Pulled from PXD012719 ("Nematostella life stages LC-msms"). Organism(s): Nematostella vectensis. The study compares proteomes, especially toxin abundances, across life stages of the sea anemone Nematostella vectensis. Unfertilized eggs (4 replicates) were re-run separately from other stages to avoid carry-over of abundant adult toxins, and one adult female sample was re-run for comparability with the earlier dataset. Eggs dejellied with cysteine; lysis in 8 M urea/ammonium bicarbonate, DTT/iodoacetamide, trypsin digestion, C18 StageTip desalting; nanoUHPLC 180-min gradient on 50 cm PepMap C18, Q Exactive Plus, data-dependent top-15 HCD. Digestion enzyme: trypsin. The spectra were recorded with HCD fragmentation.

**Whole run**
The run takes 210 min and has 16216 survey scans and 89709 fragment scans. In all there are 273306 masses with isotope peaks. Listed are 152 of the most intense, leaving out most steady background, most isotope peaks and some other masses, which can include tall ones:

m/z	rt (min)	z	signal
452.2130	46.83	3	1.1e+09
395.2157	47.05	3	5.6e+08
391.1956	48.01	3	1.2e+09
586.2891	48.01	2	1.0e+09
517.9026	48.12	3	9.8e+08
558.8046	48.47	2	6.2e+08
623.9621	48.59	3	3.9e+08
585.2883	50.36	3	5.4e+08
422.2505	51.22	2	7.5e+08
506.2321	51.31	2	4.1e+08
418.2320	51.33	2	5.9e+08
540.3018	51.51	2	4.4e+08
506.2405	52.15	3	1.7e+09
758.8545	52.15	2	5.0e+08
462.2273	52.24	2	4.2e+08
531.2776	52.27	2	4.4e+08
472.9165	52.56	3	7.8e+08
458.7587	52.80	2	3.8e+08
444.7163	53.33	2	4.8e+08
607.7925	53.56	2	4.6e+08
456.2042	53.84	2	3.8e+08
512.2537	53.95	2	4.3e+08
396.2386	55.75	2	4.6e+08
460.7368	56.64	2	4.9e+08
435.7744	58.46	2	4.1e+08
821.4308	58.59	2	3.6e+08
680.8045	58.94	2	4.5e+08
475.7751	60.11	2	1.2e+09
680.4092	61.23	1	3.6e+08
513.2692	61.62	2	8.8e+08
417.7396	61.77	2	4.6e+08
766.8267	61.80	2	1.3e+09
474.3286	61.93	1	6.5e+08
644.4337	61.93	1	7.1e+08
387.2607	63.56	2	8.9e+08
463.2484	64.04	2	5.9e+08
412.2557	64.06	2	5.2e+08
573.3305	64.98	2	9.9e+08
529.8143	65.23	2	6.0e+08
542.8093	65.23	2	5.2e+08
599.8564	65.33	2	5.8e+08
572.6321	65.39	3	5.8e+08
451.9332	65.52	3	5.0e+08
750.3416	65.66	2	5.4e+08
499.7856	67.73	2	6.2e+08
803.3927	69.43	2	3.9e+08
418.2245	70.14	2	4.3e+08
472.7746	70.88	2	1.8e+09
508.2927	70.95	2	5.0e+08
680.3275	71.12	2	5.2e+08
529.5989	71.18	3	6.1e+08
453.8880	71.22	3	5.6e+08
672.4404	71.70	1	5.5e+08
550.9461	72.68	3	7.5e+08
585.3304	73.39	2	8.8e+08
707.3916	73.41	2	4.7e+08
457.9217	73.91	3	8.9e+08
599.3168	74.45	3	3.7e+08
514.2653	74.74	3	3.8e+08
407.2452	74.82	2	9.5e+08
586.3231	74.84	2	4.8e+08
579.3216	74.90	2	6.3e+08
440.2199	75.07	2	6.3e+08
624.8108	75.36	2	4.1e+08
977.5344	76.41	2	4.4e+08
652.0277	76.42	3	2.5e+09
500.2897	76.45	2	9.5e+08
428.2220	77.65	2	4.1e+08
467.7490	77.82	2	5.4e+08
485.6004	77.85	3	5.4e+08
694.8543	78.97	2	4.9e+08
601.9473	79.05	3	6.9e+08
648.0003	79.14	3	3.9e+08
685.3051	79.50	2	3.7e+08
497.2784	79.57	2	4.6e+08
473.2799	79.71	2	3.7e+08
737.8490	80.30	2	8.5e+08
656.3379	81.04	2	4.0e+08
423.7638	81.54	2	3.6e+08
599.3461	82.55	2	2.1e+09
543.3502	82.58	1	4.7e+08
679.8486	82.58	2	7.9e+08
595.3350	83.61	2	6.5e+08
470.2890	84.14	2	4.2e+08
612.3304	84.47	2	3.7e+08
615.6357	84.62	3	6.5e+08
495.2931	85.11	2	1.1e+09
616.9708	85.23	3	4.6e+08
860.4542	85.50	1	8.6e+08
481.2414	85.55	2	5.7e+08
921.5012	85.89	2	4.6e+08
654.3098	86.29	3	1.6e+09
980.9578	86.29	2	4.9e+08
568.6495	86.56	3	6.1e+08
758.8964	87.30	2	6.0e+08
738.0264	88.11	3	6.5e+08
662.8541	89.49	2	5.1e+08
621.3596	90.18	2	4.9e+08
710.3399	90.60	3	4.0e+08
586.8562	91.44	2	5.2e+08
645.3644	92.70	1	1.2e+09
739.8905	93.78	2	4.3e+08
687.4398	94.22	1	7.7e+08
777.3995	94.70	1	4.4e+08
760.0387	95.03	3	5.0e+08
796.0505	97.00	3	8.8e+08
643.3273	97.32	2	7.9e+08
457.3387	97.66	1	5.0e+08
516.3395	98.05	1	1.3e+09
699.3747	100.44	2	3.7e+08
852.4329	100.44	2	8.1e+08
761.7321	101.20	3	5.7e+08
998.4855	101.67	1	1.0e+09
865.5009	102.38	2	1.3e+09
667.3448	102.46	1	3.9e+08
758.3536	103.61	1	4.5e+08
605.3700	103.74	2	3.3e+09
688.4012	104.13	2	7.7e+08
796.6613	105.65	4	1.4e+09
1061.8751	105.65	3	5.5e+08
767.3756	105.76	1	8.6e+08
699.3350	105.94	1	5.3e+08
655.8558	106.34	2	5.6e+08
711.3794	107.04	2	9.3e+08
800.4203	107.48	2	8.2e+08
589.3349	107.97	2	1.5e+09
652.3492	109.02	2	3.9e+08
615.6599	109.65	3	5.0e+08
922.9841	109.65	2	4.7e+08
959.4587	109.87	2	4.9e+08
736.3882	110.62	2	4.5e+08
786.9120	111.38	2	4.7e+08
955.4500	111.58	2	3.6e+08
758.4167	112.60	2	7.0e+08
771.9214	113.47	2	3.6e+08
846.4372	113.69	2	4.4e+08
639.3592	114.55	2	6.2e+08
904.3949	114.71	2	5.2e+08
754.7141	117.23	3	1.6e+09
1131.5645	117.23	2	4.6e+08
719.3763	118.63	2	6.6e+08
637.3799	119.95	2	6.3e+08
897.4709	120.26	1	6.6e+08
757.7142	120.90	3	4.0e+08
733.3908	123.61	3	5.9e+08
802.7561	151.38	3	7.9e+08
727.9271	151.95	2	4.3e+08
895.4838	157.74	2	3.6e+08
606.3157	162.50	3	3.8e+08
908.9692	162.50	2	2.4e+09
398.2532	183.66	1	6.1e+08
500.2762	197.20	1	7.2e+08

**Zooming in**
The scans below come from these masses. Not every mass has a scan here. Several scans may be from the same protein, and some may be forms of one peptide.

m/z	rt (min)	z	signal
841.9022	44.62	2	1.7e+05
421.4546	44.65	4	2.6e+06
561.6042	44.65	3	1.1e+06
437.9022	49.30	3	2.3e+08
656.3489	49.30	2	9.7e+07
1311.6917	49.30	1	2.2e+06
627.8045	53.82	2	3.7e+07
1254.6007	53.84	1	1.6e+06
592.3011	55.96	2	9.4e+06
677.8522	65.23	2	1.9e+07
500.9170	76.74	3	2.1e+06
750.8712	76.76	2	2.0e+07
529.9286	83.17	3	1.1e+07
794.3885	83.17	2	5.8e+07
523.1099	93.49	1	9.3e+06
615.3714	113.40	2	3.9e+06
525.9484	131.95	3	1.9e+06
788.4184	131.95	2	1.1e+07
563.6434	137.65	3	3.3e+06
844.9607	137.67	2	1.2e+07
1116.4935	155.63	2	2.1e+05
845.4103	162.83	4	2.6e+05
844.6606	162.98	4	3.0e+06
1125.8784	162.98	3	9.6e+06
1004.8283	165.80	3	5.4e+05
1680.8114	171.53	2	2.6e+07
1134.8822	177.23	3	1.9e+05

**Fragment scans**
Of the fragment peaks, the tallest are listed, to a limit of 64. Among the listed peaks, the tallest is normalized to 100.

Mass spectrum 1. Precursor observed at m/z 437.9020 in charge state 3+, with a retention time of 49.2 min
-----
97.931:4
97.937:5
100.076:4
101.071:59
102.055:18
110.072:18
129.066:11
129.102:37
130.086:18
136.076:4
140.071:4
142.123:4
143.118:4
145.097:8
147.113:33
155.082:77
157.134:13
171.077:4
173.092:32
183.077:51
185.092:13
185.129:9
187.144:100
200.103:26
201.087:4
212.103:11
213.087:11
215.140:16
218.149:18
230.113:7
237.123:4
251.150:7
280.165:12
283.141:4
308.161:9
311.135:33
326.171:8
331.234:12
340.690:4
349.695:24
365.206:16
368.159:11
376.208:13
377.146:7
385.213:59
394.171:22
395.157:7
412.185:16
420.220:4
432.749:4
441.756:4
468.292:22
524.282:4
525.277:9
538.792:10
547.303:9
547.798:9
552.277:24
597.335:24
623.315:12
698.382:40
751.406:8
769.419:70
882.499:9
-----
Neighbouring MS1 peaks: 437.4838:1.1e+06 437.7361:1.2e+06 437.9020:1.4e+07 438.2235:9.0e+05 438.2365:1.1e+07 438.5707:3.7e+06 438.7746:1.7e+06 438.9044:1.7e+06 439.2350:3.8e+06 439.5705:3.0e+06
Potential peptides:
1. EAQTIATEHLAK | 0.99
Ion assignments:
187.144 int TI-CO
769.419 y7
385.213 y7++
101.071 imm Q
183.077 b2-H2O
698.382 y6
129.102 y1-H2O
147.113 y1
311.135 b3-H2O
173.092 a2
200.103 int AQ
597.335 y5
349.695 y6++
468.292 y4
110.072 imm H
218.149 y2
130.086 y1-NH3
102.055 a1
215.140 int TI
412.185 b4-H2O
376.208 y7-H2O++
157.134 int IA-CO
331.234 y3
368.159 int TEH
212.103 int QT-H2O
882.499 y8
547.798 y10-NH3++
547.303 y10-H2O++
185.129 int IA
751.406 y7-H2O
230.113 int QT
251.150 int HL
441.756 y8++
201.087 b2
432.749 y8-H2O++
340.690 y6-H2O++

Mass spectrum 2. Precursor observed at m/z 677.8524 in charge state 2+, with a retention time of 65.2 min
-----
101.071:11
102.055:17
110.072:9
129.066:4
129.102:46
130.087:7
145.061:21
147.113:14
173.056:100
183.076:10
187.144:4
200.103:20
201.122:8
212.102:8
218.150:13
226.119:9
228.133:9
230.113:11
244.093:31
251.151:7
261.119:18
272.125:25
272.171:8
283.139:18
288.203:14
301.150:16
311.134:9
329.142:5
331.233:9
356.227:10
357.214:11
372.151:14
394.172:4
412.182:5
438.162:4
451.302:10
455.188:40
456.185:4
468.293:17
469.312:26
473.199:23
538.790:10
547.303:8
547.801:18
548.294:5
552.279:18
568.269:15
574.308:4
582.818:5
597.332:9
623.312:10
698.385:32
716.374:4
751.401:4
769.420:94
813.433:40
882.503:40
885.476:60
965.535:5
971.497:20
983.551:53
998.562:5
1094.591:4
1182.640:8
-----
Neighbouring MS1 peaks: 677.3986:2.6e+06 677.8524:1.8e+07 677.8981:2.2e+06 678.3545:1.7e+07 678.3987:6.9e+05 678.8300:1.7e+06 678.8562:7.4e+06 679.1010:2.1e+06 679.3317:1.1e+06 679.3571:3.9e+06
Compared with scan 1, the neutral mass is about 43.01 Da heavier. Recurring here: that scan's y1, y2, y3, y4, y5, y6, y7 and y8. Shifted by that mass: scan 1's b2 to 244.093.
Potential peptides:
1. (carb)-EAQTIATEHLAK | 0.90
Ion assignments:
173.056 b1
769.420 y7
983.551 y9
129.102 y1-H2O
455.188 b4-H2O
882.503 y8
698.385 y6
244.093 b2
473.199 b4
145.061 a1
200.103 int AQ
547.801 y10-NH3++
283.139 int AQT-H2O
468.293 y4
102.055 imm E
301.150 int AQT
568.269 b5-H2O
147.113 y1
372.151 b3
218.150 y2
230.113 int QT
101.071 imm Q
110.072 imm H
331.233 y3
597.332 y5
547.303 y10-H2O++
201.122 y2-NH3
1182.640 y11
212.102 int QT-H2O
130.087 y1-NH3
251.151 int HL
965.535 y9-H2O
582.818 y11-H2O++
1094.591 y10-NH3

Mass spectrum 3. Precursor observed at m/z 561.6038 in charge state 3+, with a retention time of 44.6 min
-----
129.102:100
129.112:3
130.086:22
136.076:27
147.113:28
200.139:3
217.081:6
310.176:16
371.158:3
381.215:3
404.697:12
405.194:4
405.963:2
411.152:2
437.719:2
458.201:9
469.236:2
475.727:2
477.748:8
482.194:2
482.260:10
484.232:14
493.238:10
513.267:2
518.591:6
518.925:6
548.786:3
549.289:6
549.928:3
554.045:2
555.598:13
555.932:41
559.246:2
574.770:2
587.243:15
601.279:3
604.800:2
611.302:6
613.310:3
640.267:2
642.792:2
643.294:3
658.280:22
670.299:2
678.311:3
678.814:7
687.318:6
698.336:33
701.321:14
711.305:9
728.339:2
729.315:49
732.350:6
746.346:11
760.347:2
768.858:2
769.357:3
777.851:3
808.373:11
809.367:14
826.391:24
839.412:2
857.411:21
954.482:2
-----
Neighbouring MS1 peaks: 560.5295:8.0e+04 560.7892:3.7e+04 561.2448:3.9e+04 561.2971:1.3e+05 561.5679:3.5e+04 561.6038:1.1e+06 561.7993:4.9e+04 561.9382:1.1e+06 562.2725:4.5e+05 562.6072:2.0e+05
Potential peptides:
1. EGRDEAAKQSETAYK | 0.99
Ion assignments:
129.102 y1-H2O
729.315 b7
555.932 precursor-NH3+++
698.336 y6
147.113 y1
136.076 imm Y
826.391 y7
658.280 b6
130.086 y1-NH3
857.411 b8
310.176 y2
587.243 b5
701.321 a7
809.367 y7-NH3
484.232 b9-H2O++
555.598 precursor-H2O+++
404.697 y7-H2O++
493.238 b9++
482.260 y4
711.305 b7-H2O
458.201 b4
477.748 y8++
678.814 b13-NH3++
518.925 y14+++ isotope
687.318 b13++
217.081 int SE
611.302 y5
518.591 y14+++
405.194 y7-NH3++
601.279 b11++
643.294 b12-NH3++
548.786 y10++
678.311 b13-H2O++
613.310 y11++
381.215 y3
129.112 imm R
769.357 b14++ isotope
200.139 int AK
768.858 b14++
469.236 y8-NH3++
513.267 y9++
640.267 b6-H2O
839.412 b8-H2O
954.482 y8
642.792 b12-H2O++
559.246 a5
604.800 y11-NH3++

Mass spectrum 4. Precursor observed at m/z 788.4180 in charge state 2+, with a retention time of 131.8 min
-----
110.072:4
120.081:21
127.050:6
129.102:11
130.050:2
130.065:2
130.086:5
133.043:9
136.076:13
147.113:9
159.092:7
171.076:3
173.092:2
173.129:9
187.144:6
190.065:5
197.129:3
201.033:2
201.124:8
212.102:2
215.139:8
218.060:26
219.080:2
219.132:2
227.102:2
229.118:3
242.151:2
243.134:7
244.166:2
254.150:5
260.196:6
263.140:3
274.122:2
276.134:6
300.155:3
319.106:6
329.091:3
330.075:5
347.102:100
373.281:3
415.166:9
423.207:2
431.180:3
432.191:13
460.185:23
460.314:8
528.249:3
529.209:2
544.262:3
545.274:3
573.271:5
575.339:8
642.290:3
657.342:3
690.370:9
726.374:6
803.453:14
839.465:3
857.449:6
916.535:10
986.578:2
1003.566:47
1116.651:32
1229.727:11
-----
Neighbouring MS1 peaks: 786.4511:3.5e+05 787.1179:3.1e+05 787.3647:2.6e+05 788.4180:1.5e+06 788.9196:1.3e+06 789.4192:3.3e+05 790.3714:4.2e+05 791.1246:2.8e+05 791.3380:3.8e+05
Potential peptides:
1. C(cam)GEILSLLDDSLIK | 0.99
Ion assignments:
347.102 b3
1003.566 y9
1116.651 y10
218.060 b2
460.185 b4
803.453 y7
432.191 a4
1229.727 y11
129.102 y1-H2O
916.535 y8
147.113 y1
690.370 y6
173.129 int LS-CO
133.043 a1
575.339 y5
460.314 y4
215.139 int EI-CO
201.124 int LS
243.134 int EI
319.106 a3
260.196 y2
573.271 b5
190.065 a2
130.086 y1-NH3
329.091 b3-H2O
545.274 a5
229.118 int LD
300.155 int GEI
373.281 y3
642.290 b6-H2O
431.180 int LDDS

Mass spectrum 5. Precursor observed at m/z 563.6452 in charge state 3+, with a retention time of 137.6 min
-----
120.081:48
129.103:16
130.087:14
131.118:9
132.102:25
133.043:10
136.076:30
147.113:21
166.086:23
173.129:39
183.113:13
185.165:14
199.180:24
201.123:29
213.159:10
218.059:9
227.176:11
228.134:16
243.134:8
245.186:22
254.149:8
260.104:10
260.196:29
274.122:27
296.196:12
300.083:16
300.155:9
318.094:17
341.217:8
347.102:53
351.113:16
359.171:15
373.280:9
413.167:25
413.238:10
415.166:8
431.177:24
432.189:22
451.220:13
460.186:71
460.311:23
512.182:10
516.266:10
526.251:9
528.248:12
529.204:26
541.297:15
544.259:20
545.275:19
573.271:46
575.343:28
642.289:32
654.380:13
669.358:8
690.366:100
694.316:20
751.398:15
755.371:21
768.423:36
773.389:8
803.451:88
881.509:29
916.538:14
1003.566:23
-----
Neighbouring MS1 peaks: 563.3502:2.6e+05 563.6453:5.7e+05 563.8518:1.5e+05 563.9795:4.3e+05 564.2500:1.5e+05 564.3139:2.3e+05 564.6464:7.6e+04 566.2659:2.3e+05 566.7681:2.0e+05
Compared with scan 4, this peptide measures about 113.09 Da heavier. Shared peaks include scan 4's y2, y3, y4, y5, y6, y7, y8 and y9. Moved by the same mass: scan 4's b3 to 460.186 (b4 here), b4 to 573.271 (b5 here).
Potential peptides:
1. IC(cam)GEILSLLDDSLIK | 0.99
Ion assignments:
690.366 y6
803.451 y7
460.186 b4
347.102 int C(cam)GE
573.271 b5
260.196 y2
575.343 y5
274.122 b2
431.177 int LDDS
460.311 y4
1003.566 y9
432.189 a4
755.371 b7-H2O
147.113 y1
545.275 a5
318.094 int DDS
129.103 y1-H2O
300.083 int DDS-H2O
130.087 y1-NH3
916.538 y8
133.043 imm C(cam)
413.238 int GEIL
373.280 y3
300.155 int GEI
773.389 b7

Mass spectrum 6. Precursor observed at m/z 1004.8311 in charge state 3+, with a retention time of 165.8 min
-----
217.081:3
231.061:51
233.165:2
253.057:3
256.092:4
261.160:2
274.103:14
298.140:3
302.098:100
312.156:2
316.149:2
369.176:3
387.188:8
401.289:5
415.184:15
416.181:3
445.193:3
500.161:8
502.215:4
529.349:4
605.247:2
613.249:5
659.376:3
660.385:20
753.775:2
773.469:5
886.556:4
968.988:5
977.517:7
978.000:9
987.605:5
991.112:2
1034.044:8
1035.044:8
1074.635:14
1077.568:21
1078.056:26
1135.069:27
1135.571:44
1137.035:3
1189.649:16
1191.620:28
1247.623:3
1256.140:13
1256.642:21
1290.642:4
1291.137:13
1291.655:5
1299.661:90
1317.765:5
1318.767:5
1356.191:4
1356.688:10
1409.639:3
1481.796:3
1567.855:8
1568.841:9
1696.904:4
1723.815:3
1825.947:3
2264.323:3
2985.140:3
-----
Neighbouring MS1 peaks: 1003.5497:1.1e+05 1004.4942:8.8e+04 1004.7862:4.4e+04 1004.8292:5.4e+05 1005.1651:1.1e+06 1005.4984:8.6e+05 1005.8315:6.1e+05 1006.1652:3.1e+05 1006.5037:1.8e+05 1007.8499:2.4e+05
Potential peptides:
1. DDAISELDSLQEESYKDSTLIMQLLR | 0.99
Ion assignments:
302.098 b3
1299.661 y22++
231.061 b2
1135.571 y19++ isotope
1191.620 y20++
1135.069 y19++
1256.642 y21++ isotope
1077.568 y18++
660.385 y5
1189.649 y10
415.184 b4
274.103 a3
1074.635 y9
1291.137 y22-NH3++
1256.140 y21++
1356.688 y23++ isotope
387.188 a4
1034.044 y17++
1567.855 y13
977.517 y16++
1318.767 y11 isotope
987.605 y8
1317.765 y11
773.469 y6
613.249 b6-H2O
968.988 y16-NH3++
401.289 y3
1696.904 y14
1356.191 y23++
886.556 y7
529.349 y4
1290.642 y22-H2O++
502.215 b5
445.193 int SELD
217.081 int SE
1247.623 y21-NH3++
1825.947 y15
298.140 int LDS-H2O
659.376 y11++
316.149 int LDS

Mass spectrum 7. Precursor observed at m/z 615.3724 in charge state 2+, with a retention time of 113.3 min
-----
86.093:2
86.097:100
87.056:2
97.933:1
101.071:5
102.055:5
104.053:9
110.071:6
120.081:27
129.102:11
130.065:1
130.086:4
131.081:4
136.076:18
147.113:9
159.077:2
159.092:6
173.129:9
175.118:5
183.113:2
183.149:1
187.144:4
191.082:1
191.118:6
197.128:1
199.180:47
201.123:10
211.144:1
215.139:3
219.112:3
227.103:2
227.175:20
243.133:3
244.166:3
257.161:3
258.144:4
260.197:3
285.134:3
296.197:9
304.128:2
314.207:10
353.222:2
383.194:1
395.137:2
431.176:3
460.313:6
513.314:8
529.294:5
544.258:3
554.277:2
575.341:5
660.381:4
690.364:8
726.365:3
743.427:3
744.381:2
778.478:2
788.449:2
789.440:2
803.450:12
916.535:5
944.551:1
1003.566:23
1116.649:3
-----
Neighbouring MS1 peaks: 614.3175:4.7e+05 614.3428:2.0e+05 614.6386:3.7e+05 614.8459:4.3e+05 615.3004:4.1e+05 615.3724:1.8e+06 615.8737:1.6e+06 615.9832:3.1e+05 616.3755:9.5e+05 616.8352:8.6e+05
Relative to scan 4, this peptide measures about 346.09 Da lighter. The peaks in common include scan 4's y2, y4, y5, y6, y7, y8, y9 and y10. Moved by the same mass: scan 4's b5 to 227.175 (b2 here).
Potential peptides:
1. ILSLLDDSLIK | 0.99
Ion assignments:
86.097 imm L/I
199.180 a2
1003.566 y9
227.175 b2
803.450 y7
129.102 y1-H2O
201.123 int LS
314.207 b3
296.197 b3-H2O
173.129 int LS-CO
147.113 y1
690.364 y6
460.313 y4
575.341 y5
916.535 y8
130.086 y1-NH3
1116.649 y10
431.176 int LDDS
260.197 y2
183.113 int LS-H2O

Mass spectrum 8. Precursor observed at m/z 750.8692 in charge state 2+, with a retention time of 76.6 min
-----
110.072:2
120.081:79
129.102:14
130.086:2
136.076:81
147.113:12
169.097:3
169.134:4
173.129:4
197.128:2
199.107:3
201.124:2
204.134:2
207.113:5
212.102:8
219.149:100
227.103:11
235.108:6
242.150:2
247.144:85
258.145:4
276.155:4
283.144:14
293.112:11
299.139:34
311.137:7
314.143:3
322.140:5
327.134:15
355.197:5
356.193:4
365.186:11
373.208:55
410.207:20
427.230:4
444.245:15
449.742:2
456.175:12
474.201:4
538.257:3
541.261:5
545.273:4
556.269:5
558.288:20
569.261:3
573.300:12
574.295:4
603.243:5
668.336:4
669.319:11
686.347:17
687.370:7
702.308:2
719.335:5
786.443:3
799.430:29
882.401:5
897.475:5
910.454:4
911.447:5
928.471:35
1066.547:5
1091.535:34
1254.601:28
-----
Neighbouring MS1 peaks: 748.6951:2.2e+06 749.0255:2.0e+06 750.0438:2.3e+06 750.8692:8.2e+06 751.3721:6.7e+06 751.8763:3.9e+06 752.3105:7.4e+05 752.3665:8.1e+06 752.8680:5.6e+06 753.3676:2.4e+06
Potential peptides:
1. VFYYEIQNAPEK | 0.99
Ion assignments:
219.149 a2
247.144 b2
136.076 imm Y
120.081 imm F
373.208 y3
928.471 y8
299.139 int YY-CO
1091.535 y9
799.430 y7
1254.601 y10
410.207 b3
558.288 y5
686.347 y6
444.245 y4
327.134 int YY
283.144 int FY-CO
129.102 y1-H2O
456.175 int YYE
147.113 y1
669.319 y6-NH3
227.103 int PE
293.112 int YE
311.137 int FY
603.243 int FYYE
355.197 y3-H2O
541.261 y5-NH3
911.447 y8-NH3
258.145 y2-H2O
668.336 y6-H2O
474.201 int FYY
427.230 int IQNA
276.155 y2
356.193 int IQN
910.454 y8-H2O
314.143 int QNA
569.261 int YYEI
199.107 int PE-CO
169.097 int AP
130.086 y1-NH3
702.308 b5
242.150 int IQ

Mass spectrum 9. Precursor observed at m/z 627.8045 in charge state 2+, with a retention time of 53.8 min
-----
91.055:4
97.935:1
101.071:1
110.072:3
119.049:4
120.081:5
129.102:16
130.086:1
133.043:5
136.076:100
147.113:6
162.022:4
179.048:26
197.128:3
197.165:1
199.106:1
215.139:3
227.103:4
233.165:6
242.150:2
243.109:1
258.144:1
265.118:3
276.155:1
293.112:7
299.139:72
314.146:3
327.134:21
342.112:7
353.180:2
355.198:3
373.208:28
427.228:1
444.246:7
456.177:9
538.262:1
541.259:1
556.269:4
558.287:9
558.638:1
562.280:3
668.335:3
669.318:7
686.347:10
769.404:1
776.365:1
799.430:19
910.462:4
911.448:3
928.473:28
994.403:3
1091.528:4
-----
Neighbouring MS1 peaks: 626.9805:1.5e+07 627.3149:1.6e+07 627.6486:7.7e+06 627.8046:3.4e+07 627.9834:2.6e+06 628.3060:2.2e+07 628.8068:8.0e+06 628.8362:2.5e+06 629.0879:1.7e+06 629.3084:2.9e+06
Compared with scan 8, this peptide measures about 246.13 Da lighter. Recurring here: that scan's y2, y3, y4, y5, y6, y7, y8 and y9. Shifted by that mass: that scan's b5 to 456.177 (b3 here).
Potential peptides:
1. YYEIQNAPEK | 0.99
Ion assignments:
136.076 imm Y
299.139 a2
928.473 y8
373.208 y3
327.134 b2
799.430 y7
129.102 y1-H2O
686.347 y6
456.177 b3
558.287 y5
669.318 y6-NH3
444.246 y4
293.112 int YE
147.113 y1
910.462 y8-H2O
227.103 int PE
1091.528 y9
911.448 y8-NH3
265.118 int YE-CO
314.146 int QNA
355.198 y3-H2O
668.335 y6-H2O
242.150 int IQ
427.228 int IQNA
541.259 y5-NH3
130.086 y1-NH3
101.071 imm Q
258.144 y2-H2O
276.155 y2
199.106 int PE-CO
243.109 int QN

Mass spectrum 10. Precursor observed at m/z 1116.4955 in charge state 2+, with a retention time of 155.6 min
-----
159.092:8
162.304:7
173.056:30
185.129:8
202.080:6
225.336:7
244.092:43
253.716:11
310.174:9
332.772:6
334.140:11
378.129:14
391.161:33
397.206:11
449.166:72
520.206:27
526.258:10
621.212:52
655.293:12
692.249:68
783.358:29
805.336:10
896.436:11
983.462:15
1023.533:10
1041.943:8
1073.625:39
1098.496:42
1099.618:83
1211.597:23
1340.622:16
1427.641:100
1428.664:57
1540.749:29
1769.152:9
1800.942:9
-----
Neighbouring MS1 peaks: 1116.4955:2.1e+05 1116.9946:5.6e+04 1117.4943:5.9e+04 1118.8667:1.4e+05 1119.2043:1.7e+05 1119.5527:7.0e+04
Potential peptides:
1. (carb)-EAFDDAISELDSLQEESYK | 0.90
Ion assignments:
1427.641 y12
449.166 int AFDD
692.249 b6
621.212 b5
244.092 b2
1098.496 y9
391.161 b3
173.056 b1
1540.749 y13
783.358 y6
1211.597 y10
1340.622 y11
983.462 y8
378.129 int FDD
655.293 y5
896.436 y7
397.206 y3
334.140 int AFD
526.258 y4
805.336 b7
310.174 y2
185.129 int AI

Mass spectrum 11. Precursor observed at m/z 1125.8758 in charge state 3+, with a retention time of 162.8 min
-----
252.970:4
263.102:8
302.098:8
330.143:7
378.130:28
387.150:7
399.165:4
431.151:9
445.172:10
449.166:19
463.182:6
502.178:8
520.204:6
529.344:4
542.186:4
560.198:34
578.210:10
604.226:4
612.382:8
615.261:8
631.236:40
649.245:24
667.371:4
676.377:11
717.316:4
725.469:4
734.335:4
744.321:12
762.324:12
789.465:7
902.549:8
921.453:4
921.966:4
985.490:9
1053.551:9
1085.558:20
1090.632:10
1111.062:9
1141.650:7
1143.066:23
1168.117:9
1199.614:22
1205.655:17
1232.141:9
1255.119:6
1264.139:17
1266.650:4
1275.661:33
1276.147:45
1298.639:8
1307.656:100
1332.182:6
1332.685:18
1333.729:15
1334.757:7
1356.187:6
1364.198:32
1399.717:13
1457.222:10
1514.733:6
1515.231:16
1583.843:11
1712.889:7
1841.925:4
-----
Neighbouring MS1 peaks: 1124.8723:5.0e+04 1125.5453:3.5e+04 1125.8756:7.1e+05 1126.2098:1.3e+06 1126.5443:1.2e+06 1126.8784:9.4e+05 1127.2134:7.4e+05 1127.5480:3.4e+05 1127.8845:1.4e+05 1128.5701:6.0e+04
Potential peptides:
1. EAFDDAISELDSLQEESYKDSTLIM(ox)QLLR | 0.99
Ion assignments:
1307.656 y22++
631.236 b6-H2O
560.198 b5-H2O
1364.198 y23++
378.130 int FDD
649.245 b6
1143.066 y19++
1199.614 y20++
1085.558 y18++
449.166 int AFDD
1332.685 y23-CH4SO++ isotope
1264.139 y21++
1205.655 y10
1515.231 y26++ isotope
1333.729 y11
1399.717 y24++
744.321 b7-H2O
762.324 b7
1583.843 y13
676.377 y5
445.172 b4-H2O
1090.632 y9
578.210 b5
1457.222 y25++
1053.551 y18-CH4SO++
985.490 y16++
1232.141 y21-CH4SO++
1298.639 y22-H2O++
263.102 int FD
302.098 int DDA
902.549 y7
612.382 y5-CH4SO
1141.650 y10-CH4SO
330.143 b3-H2O
789.465 y6
387.150 int QEE
1712.889 y14
1332.182 y23-CH4SO++
1255.119 y21-H2O++
463.182 b4
1514.733 y26++
734.335 a7
667.371 y11++
529.344 y4
725.469 y6-CH4SO
1841.925 y15
921.453 y15++

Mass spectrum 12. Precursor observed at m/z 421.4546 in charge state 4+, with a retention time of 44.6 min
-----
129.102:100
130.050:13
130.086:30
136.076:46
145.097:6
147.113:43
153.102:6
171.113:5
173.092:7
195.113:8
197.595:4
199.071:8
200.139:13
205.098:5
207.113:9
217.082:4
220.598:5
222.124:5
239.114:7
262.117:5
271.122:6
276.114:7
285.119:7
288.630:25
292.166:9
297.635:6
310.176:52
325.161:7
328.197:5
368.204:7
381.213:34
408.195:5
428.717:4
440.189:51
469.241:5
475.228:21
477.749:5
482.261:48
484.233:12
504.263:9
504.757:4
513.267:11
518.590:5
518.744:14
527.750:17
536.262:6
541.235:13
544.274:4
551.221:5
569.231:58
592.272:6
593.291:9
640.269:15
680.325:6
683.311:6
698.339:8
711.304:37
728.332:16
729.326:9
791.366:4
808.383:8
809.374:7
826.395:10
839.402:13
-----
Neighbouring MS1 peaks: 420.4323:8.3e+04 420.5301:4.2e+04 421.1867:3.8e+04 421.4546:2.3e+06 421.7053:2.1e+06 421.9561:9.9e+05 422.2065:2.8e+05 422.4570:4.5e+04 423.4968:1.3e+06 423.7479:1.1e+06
The same neutral mass as scan 3, at another charge and at about the same time. Shared peaks include scan 3's y2, y3, y4, y6, y7, y8++, y9++ and y14+++.
Potential peptides:
1. EGRDEAAKQSETAYK | 0.99
Ion assignments:
129.102 y1-H2O
569.231 b5-H2O
310.176 y2
440.189 b4-H2O
482.261 y4
136.076 imm Y
147.113 y1
711.304 b7-H2O
381.213 y3
130.086 y1-NH3
527.750 b10-H2O++
640.269 b6-H2O
839.402 b8-H2O
200.139 int AK
484.233 b9-H2O++
513.267 y9++
826.395 y7
504.263 y9-H2O++
292.166 y2-H2O
593.291 y5-H2O
199.071 int SE-H2O
808.383 y7-H2O
698.339 y6
285.119 b5-H2O++
325.161 b3-H2O
173.092 int TA
809.374 y7-NH3
680.325 y6-H2O
145.097 int TA-CO
592.272 b11-H2O++
518.590 y14+++
477.749 y8++
328.197 int AKQ
220.598 b4-H2O++
504.757 y9-NH3++
217.082 int SE

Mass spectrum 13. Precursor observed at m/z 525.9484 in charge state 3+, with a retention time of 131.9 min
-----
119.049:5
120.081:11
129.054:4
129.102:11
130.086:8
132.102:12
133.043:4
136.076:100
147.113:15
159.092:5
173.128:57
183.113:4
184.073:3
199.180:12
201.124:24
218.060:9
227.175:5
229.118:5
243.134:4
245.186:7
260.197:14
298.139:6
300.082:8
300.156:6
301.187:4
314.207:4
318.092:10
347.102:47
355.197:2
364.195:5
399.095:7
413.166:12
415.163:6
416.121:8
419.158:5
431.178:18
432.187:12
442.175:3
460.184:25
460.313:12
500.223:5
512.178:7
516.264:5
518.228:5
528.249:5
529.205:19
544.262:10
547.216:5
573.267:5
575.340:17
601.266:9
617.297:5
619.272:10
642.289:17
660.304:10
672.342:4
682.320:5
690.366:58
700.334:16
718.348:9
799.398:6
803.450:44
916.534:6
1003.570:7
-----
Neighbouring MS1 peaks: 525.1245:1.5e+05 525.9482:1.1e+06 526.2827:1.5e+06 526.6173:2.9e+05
The same neutral mass as scan 4, in a different charge state and at about the same time. Shared peaks include that scan's y1, y2, y4, y5, y6, y7, y8 and y9.
Potential peptides:
1. C(cam)GEILSLLDDSLIK | 0.99
Ion assignments:
690.366 y6
347.102 b3
803.450 y7
460.184 b4
431.178 int LDDS
575.340 y5
642.289 b6-H2O
147.113 y1
260.197 y2
460.313 y4
129.102 y1-H2O
318.092 int DDS
660.304 b6
218.060 b2
130.086 y1-NH3
300.082 int DDS-H2O
1003.570 y9
300.156 int GEI
916.534 y8
573.267 b5
314.207 int ILS
133.043 a1
442.175 b4-H2O

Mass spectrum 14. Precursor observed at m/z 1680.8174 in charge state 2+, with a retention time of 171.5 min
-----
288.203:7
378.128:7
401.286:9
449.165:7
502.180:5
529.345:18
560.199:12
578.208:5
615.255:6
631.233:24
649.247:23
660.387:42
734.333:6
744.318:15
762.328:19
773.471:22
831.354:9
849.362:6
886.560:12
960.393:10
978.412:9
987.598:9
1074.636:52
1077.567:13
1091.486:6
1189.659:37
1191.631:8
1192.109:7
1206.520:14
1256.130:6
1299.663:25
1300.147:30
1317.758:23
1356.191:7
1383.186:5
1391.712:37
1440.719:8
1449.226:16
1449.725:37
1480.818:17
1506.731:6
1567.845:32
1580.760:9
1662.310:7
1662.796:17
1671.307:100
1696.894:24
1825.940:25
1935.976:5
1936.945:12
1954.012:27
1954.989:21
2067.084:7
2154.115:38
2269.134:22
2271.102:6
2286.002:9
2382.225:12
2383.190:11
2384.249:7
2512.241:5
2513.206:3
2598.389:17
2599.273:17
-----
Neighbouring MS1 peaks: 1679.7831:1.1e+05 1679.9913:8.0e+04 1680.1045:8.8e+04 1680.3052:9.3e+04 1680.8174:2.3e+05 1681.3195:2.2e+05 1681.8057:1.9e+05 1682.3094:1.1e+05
Potential peptides:
1. EAFDDAISELDSLQEESYKDSTLIMQLLR via the M+1 peak | 0.99
Ion assignments:
1671.307 precursor-H2O++
1074.636 y9
660.387 y5
2154.115 y18
1391.712 y24++
1189.659 y10
1449.725 y25++ isotope
1567.845 y13
1954.012 y16
1299.663 y22++
1825.940 y15
631.233 b6-H2O
1696.894 y14
1317.758 y11
649.247 b6
2269.134 y19
773.471 y6
762.328 b7
529.345 y4
1480.818 y12
1449.226 y25++
744.318 b7-H2O
1206.520 b11
1077.567 y18++
560.199 b5-H2O
886.560 y7
2382.225 y20
1936.945 y16-NH3
960.393 b9-H2O
401.286 y3
831.354 b8-H2O
2286.002 b20
987.598 y8
978.412 b9
1440.719 y25-NH3++
1191.631 y20++
2067.084 y17
378.128 int FDD
1356.191 y23++
288.203 y2
449.165 int AFDD
1256.130 y21++
734.333 a7
1506.731 y26++
1091.486 b10
849.362 b8
578.208 b5
1383.186 y24-NH3++
1935.976 y16-H2O

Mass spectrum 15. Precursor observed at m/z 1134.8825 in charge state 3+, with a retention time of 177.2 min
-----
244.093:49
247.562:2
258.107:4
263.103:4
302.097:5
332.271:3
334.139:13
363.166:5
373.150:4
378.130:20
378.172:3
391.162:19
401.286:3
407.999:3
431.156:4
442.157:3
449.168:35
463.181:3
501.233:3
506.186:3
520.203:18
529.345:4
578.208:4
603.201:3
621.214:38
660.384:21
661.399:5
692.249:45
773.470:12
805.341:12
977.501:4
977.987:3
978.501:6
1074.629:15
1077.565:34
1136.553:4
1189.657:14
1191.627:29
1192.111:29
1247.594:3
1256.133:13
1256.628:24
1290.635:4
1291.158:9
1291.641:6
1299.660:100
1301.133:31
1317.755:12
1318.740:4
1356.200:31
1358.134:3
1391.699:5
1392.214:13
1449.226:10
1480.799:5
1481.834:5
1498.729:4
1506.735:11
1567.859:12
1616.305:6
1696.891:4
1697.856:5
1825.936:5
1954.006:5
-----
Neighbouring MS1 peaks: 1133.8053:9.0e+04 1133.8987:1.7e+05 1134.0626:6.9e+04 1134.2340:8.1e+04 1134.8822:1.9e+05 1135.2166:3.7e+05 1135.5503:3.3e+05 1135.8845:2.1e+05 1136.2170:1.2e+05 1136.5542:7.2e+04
Against scan 10, this peptide measures about 1170.65 Da heavier. The peaks in common include scan 10's b2, b3, b5, b6 and b7. Moved by the same mass: that scan's y2 to 1480.799 (y12 here), y3 to 1567.859 (y13 here), y4 to 1696.891 (y14 here), y5 to 1825.936 (y15 here), y6 to 1954.006 (y16 here).
Potential peptides:
1. (carb)-EAFDDAISELDSLQEESYKDSTLIMQLLR | 0.90
Ion assignments:
1299.660 y22++
244.093 b2
692.249 b6
621.214 b5
449.168 int AFDD
1077.565 y18++
1356.200 y23++
1191.627 y20++
1256.628 y21++ isotope
660.384 y5
378.130 int FDD
391.162 b3
1074.629 y9
1189.657 y10
1256.133 y21++
334.139 int AFD
1567.859 y13
773.470 y6
805.341 b7
1317.755 y11
1506.735 y26++
1449.226 y25++
1291.158 y22-NH3++
302.097 int DDA
1825.936 y15
1391.699 y24++
1954.006 y16
1480.799 y12
363.166 a3
529.345 y4
1696.891 y14
373.150 b3-H2O
263.103 int FD
258.107 int QE
1290.635 y22-H2O++
977.501 y16++
506.186 b4
603.201 b5-H2O
401.286 y3

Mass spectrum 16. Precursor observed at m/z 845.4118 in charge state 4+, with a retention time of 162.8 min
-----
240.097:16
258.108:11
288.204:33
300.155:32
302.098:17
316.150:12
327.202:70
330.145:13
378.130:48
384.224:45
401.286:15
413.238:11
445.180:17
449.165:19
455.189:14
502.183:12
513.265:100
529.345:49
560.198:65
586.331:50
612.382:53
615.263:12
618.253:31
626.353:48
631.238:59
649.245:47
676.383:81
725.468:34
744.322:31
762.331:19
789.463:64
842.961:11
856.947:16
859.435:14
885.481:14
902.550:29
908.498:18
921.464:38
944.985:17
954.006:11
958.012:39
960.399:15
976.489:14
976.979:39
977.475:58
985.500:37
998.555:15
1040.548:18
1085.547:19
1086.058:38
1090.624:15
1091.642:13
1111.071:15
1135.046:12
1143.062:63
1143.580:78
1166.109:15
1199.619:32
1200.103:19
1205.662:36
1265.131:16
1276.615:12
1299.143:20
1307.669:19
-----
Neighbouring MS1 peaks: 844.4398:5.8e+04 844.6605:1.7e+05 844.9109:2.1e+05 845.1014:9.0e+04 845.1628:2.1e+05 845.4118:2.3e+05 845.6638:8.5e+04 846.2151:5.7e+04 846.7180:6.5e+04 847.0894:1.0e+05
Potential peptides:
1. EAFDDAISELDSLQEESYKDSTLIM(ox)QLLR via the M+3 peak | 0.99
Ion assignments:
676.383 y5
560.198 b5-H2O
789.463 y6
1143.062 y19++
631.238 b6-H2O
977.475 y16-NH3++ isotope
612.382 y5-CH4SO
529.345 y4
378.130 int FDD
649.245 b6
976.979 y16-NH3++
1086.058 y18++ isotope
921.464 y15++
985.500 y16++
1205.662 y10
725.468 y6-CH4SO
288.204 y2
300.155 int DAI
1199.619 y20++
744.322 b7-H2O
902.550 y7
1299.143 y22-NH3++
762.331 b7
1085.547 y18++
449.165 int AFDD
1307.669 y22++
445.180 b4-H2O
302.098 int DDA
856.947 y14++
240.097 int QE-H2O
960.399 b9-H2O
1111.071 y19-CH4SO++
401.286 y3
1090.624 y9
976.489 y16-H2O++
330.145 b3-H2O
316.150 int LDS
258.108 int QE

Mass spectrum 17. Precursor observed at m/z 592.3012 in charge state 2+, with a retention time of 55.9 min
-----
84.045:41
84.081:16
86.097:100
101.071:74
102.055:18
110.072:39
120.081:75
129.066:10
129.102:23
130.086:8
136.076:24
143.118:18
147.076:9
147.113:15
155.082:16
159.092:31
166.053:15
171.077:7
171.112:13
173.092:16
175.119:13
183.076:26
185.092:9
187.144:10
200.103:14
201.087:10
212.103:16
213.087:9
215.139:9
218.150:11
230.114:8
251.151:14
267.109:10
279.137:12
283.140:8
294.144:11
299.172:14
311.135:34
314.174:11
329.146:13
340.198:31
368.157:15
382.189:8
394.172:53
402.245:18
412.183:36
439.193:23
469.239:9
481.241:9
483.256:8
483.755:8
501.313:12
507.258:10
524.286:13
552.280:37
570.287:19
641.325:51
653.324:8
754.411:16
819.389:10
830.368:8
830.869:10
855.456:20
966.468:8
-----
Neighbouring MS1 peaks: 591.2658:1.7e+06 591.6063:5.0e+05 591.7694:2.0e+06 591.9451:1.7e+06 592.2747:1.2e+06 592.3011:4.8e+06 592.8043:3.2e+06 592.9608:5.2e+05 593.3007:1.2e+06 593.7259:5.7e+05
Compared with scan 1, this peptide measures about 128.10 Da lighter. Shared peaks include that scan's b2. Moved by the same mass: scan 1's y4 to 340.198 (y3 here), y5 to 469.239 (y4 here), y6 to 570.287 (y5 here), y7 to 641.325 (y6 here), y8 to 754.411 (y7 here).
Potential peptides:
1. EAQTIATEHLA | 0.99
Ion assignments:
86.097 imm L/I
101.071 imm Q
641.325 y6
84.045 imm E-H2O
110.072 imm H
552.280 y5-H2O
412.183 b4-H2O
311.135 b3-H2O
340.198 y3
183.076 b2-H2O
439.193 int ATEH
855.456 y8
570.287 y5
102.055 a1
754.411 y7
173.092 a2
368.157 int TEH
329.146 b3
201.087 b2
481.241 int TEHL
469.239 y4
483.755 y9-H2O++ isotope
483.256 y9-H2O++

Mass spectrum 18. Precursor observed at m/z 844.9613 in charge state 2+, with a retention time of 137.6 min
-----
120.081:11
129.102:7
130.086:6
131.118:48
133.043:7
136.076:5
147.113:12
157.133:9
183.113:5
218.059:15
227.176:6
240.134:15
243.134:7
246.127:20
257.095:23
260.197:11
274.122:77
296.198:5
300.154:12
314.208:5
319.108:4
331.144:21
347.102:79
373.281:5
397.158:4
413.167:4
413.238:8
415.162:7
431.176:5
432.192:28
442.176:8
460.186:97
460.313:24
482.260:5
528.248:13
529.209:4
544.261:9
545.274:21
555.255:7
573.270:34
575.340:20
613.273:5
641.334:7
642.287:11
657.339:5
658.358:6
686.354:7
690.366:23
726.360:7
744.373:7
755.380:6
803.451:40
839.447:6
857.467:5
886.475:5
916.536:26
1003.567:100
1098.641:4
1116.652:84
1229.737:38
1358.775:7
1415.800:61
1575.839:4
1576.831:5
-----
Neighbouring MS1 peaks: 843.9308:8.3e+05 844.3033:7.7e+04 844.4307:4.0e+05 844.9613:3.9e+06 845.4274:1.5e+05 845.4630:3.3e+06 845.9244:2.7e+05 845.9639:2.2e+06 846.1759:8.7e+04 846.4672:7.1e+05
Same neutral mass as scan 5, in a different charge state and at about the same time. Shared peaks include scan 5's y2, y3, y4, y5, y6, y7, y8 and y9.
Potential peptides:
1. IC(cam)GEILSLLDDSLIK | 0.99
Ion assignments:
1003.567 y9
460.186 b4
1116.652 y10
347.102 int C(cam)GE
274.122 b2
1415.800 y13
803.451 y7
1229.737 y11
573.270 b5
432.192 a4
916.536 y8
460.313 y4
690.366 y6
331.144 b3
545.274 a5
246.127 a2
575.340 y5
218.059 int C(cam)G
147.113 y1
300.154 int GEI
260.197 y2
442.176 b4-H2O
413.238 int GEIL
133.043 imm C(cam)
686.354 b6
129.102 y1-H2O
243.134 int EI
555.255 b5-H2O
1358.775 y12
755.380 b7-H2O
227.176 int IL
658.358 a6
130.086 y1-NH3
1576.831 y14 isotope
314.208 int ILS
373.281 y3
431.176 int LDDS
296.198 int ILS-H2O
886.475 b8
1575.839 y14
1098.641 y10-H2O

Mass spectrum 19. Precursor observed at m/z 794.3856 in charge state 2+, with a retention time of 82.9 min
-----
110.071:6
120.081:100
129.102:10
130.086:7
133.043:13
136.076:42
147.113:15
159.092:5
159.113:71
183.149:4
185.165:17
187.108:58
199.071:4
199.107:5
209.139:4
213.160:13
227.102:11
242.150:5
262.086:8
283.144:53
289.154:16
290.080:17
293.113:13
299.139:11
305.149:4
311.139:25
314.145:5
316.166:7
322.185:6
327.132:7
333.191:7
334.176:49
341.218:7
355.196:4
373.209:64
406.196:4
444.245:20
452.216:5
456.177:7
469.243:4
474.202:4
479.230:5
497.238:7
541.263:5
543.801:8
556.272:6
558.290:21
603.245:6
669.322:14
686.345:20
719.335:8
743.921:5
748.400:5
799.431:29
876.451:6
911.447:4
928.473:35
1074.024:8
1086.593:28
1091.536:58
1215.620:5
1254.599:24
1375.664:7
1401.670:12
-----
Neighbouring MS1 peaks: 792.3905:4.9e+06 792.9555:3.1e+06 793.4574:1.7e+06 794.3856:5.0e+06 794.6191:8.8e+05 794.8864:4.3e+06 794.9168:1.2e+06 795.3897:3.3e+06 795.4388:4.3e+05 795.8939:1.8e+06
Against scan 8, the neutral mass is about 87.03 Da heavier. Recurring here: that scan's y3, y4, y5, y6, y7, y8, y9 and y10. Shifted by that mass: that scan's b2 to 334.176 (b3 here), b3 to 497.238 (b4 here).
Potential peptides:
1. SVFYYEIQNAPEK | 0.99
Ion assignments:
120.081 imm F
159.113 a2
373.209 y3
1091.536 y9
187.108 b2
283.144 int FY-CO
334.176 b3
136.076 imm Y
928.473 y8
799.431 y7
311.139 int FY
1254.599 y10
558.290 y5
686.345 y6
444.245 y4
147.113 y1
669.322 y6-NH3
293.113 int YE
1401.670 y11
299.139 int YY-CO
227.102 int PE
129.102 y1-H2O
327.132 int YY
456.177 int YYE
316.166 b3-H2O
130.086 y1-NH3
497.238 b4
603.245 int FYYE
479.230 b4-H2O
242.150 int IQ
541.263 y5-NH3
314.145 int QNA
199.107 int PE-CO
406.196 int YEI
474.202 int FYY
469.243 a4
355.196 y3-H2O
911.447 y8-NH3

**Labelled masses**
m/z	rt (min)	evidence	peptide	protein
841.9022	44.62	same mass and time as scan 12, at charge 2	EGRDEAAKQSETAYK	14-3-3 domain-containing protein (A7S4S2)
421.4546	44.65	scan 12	EGRDEAAKQSETAYK	14-3-3 domain-containing protein (A7S4S2)
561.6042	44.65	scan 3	EGRDEAAKQSETAYK	14-3-3 domain-containing protein (A7S4S2)
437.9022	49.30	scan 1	EAQTIATEHLAK	14-3-3 domain-containing protein (A7S4S2)
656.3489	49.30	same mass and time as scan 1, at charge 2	EAQTIATEHLAK	14-3-3 domain-containing protein (A7S4S2)
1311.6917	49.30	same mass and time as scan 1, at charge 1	EAQTIATEHLAK	14-3-3 domain-containing protein (A7S4S2)
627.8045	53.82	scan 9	YYEIQNAPEK	14-3-3 domain-containing protein (A7S4S2)
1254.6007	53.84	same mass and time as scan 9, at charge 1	YYEIQNAPEK	14-3-3 domain-containing protein (A7S4S2)
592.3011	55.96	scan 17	EAQTIATEHLA	14-3-3 domain-containing protein (A7S4S2)
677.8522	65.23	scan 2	(carb)-EAQTIATEHLAK	14-3-3 domain-containing protein (A7S4S2)
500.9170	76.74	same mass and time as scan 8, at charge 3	VFYYEIQNAPEK	14-3-3 domain-containing protein (A7S4S2)
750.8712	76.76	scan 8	VFYYEIQNAPEK	14-3-3 domain-containing protein (A7S4S2)
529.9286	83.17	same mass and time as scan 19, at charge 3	SVFYYEIQNAPEK	14-3-3 domain-containing protein (A7S4S2)
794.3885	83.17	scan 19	SVFYYEIQNAPEK	14-3-3 domain-containing protein (A7S4S2)
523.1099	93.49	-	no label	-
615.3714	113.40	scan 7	ILSLLDDSLIK	14-3-3 domain-containing protein (A7S4S2)
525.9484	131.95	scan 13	C(cam)GEILSLLDDSLIK	14-3-3 domain-containing protein (A7S4S2)
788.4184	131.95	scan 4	C(cam)GEILSLLDDSLIK	14-3-3 domain-containing protein (A7S4S2)
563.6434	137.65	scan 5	IC(cam)GEILSLLDDSLIK	14-3-3 domain-containing protein (A7S4S2)
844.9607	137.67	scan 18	IC(cam)GEILSLLDDSLIK	14-3-3 domain-containing protein (A7S4S2)
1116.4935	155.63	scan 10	(carb)-EAFDDAISELDSLQEESYK	14-3-3 domain-containing protein (A7S4S2)
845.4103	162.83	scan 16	EAFDDAISELDSLQEESYKDSTLIM(ox)QLLR via the M+3 peak	14-3-3 domain-containing protein (A7S4S2)
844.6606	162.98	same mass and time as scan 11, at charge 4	EAFDDAISELDSLQEESYKDSTLIM(ox)QLLR	14-3-3 domain-containing protein (A7S4S2)
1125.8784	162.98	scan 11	EAFDDAISELDSLQEESYKDSTLIM(ox)QLLR	14-3-3 domain-containing protein (A7S4S2)
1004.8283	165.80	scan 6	DDAISELDSLQEESYKDSTLIMQLLR	14-3-3 domain-containing protein (A7S4S2)
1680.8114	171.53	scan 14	EAFDDAISELDSLQEESYKDSTLIMQLLR via the M+1 peak	14-3-3 domain-containing protein (A7S4S2)
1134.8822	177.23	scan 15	(carb)-EAFDDAISELDSLQEESYKDSTLIMQLLR	14-3-3 domain-containing protein (A7S4S2)

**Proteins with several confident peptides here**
- Scans 1, 2, 3, 4, 5, 6, 7, 8, 9, 10, 11, 12, 13, 14, 15, 16, 17, 18 and 19: 12 peptides of 14-3-3 domain-containing protein (NEMVEDRAFT_v1g104509, A7S4S2). These scans cover residues 97-111, 139-165, 178-190 and 197-225 of its 242 residues.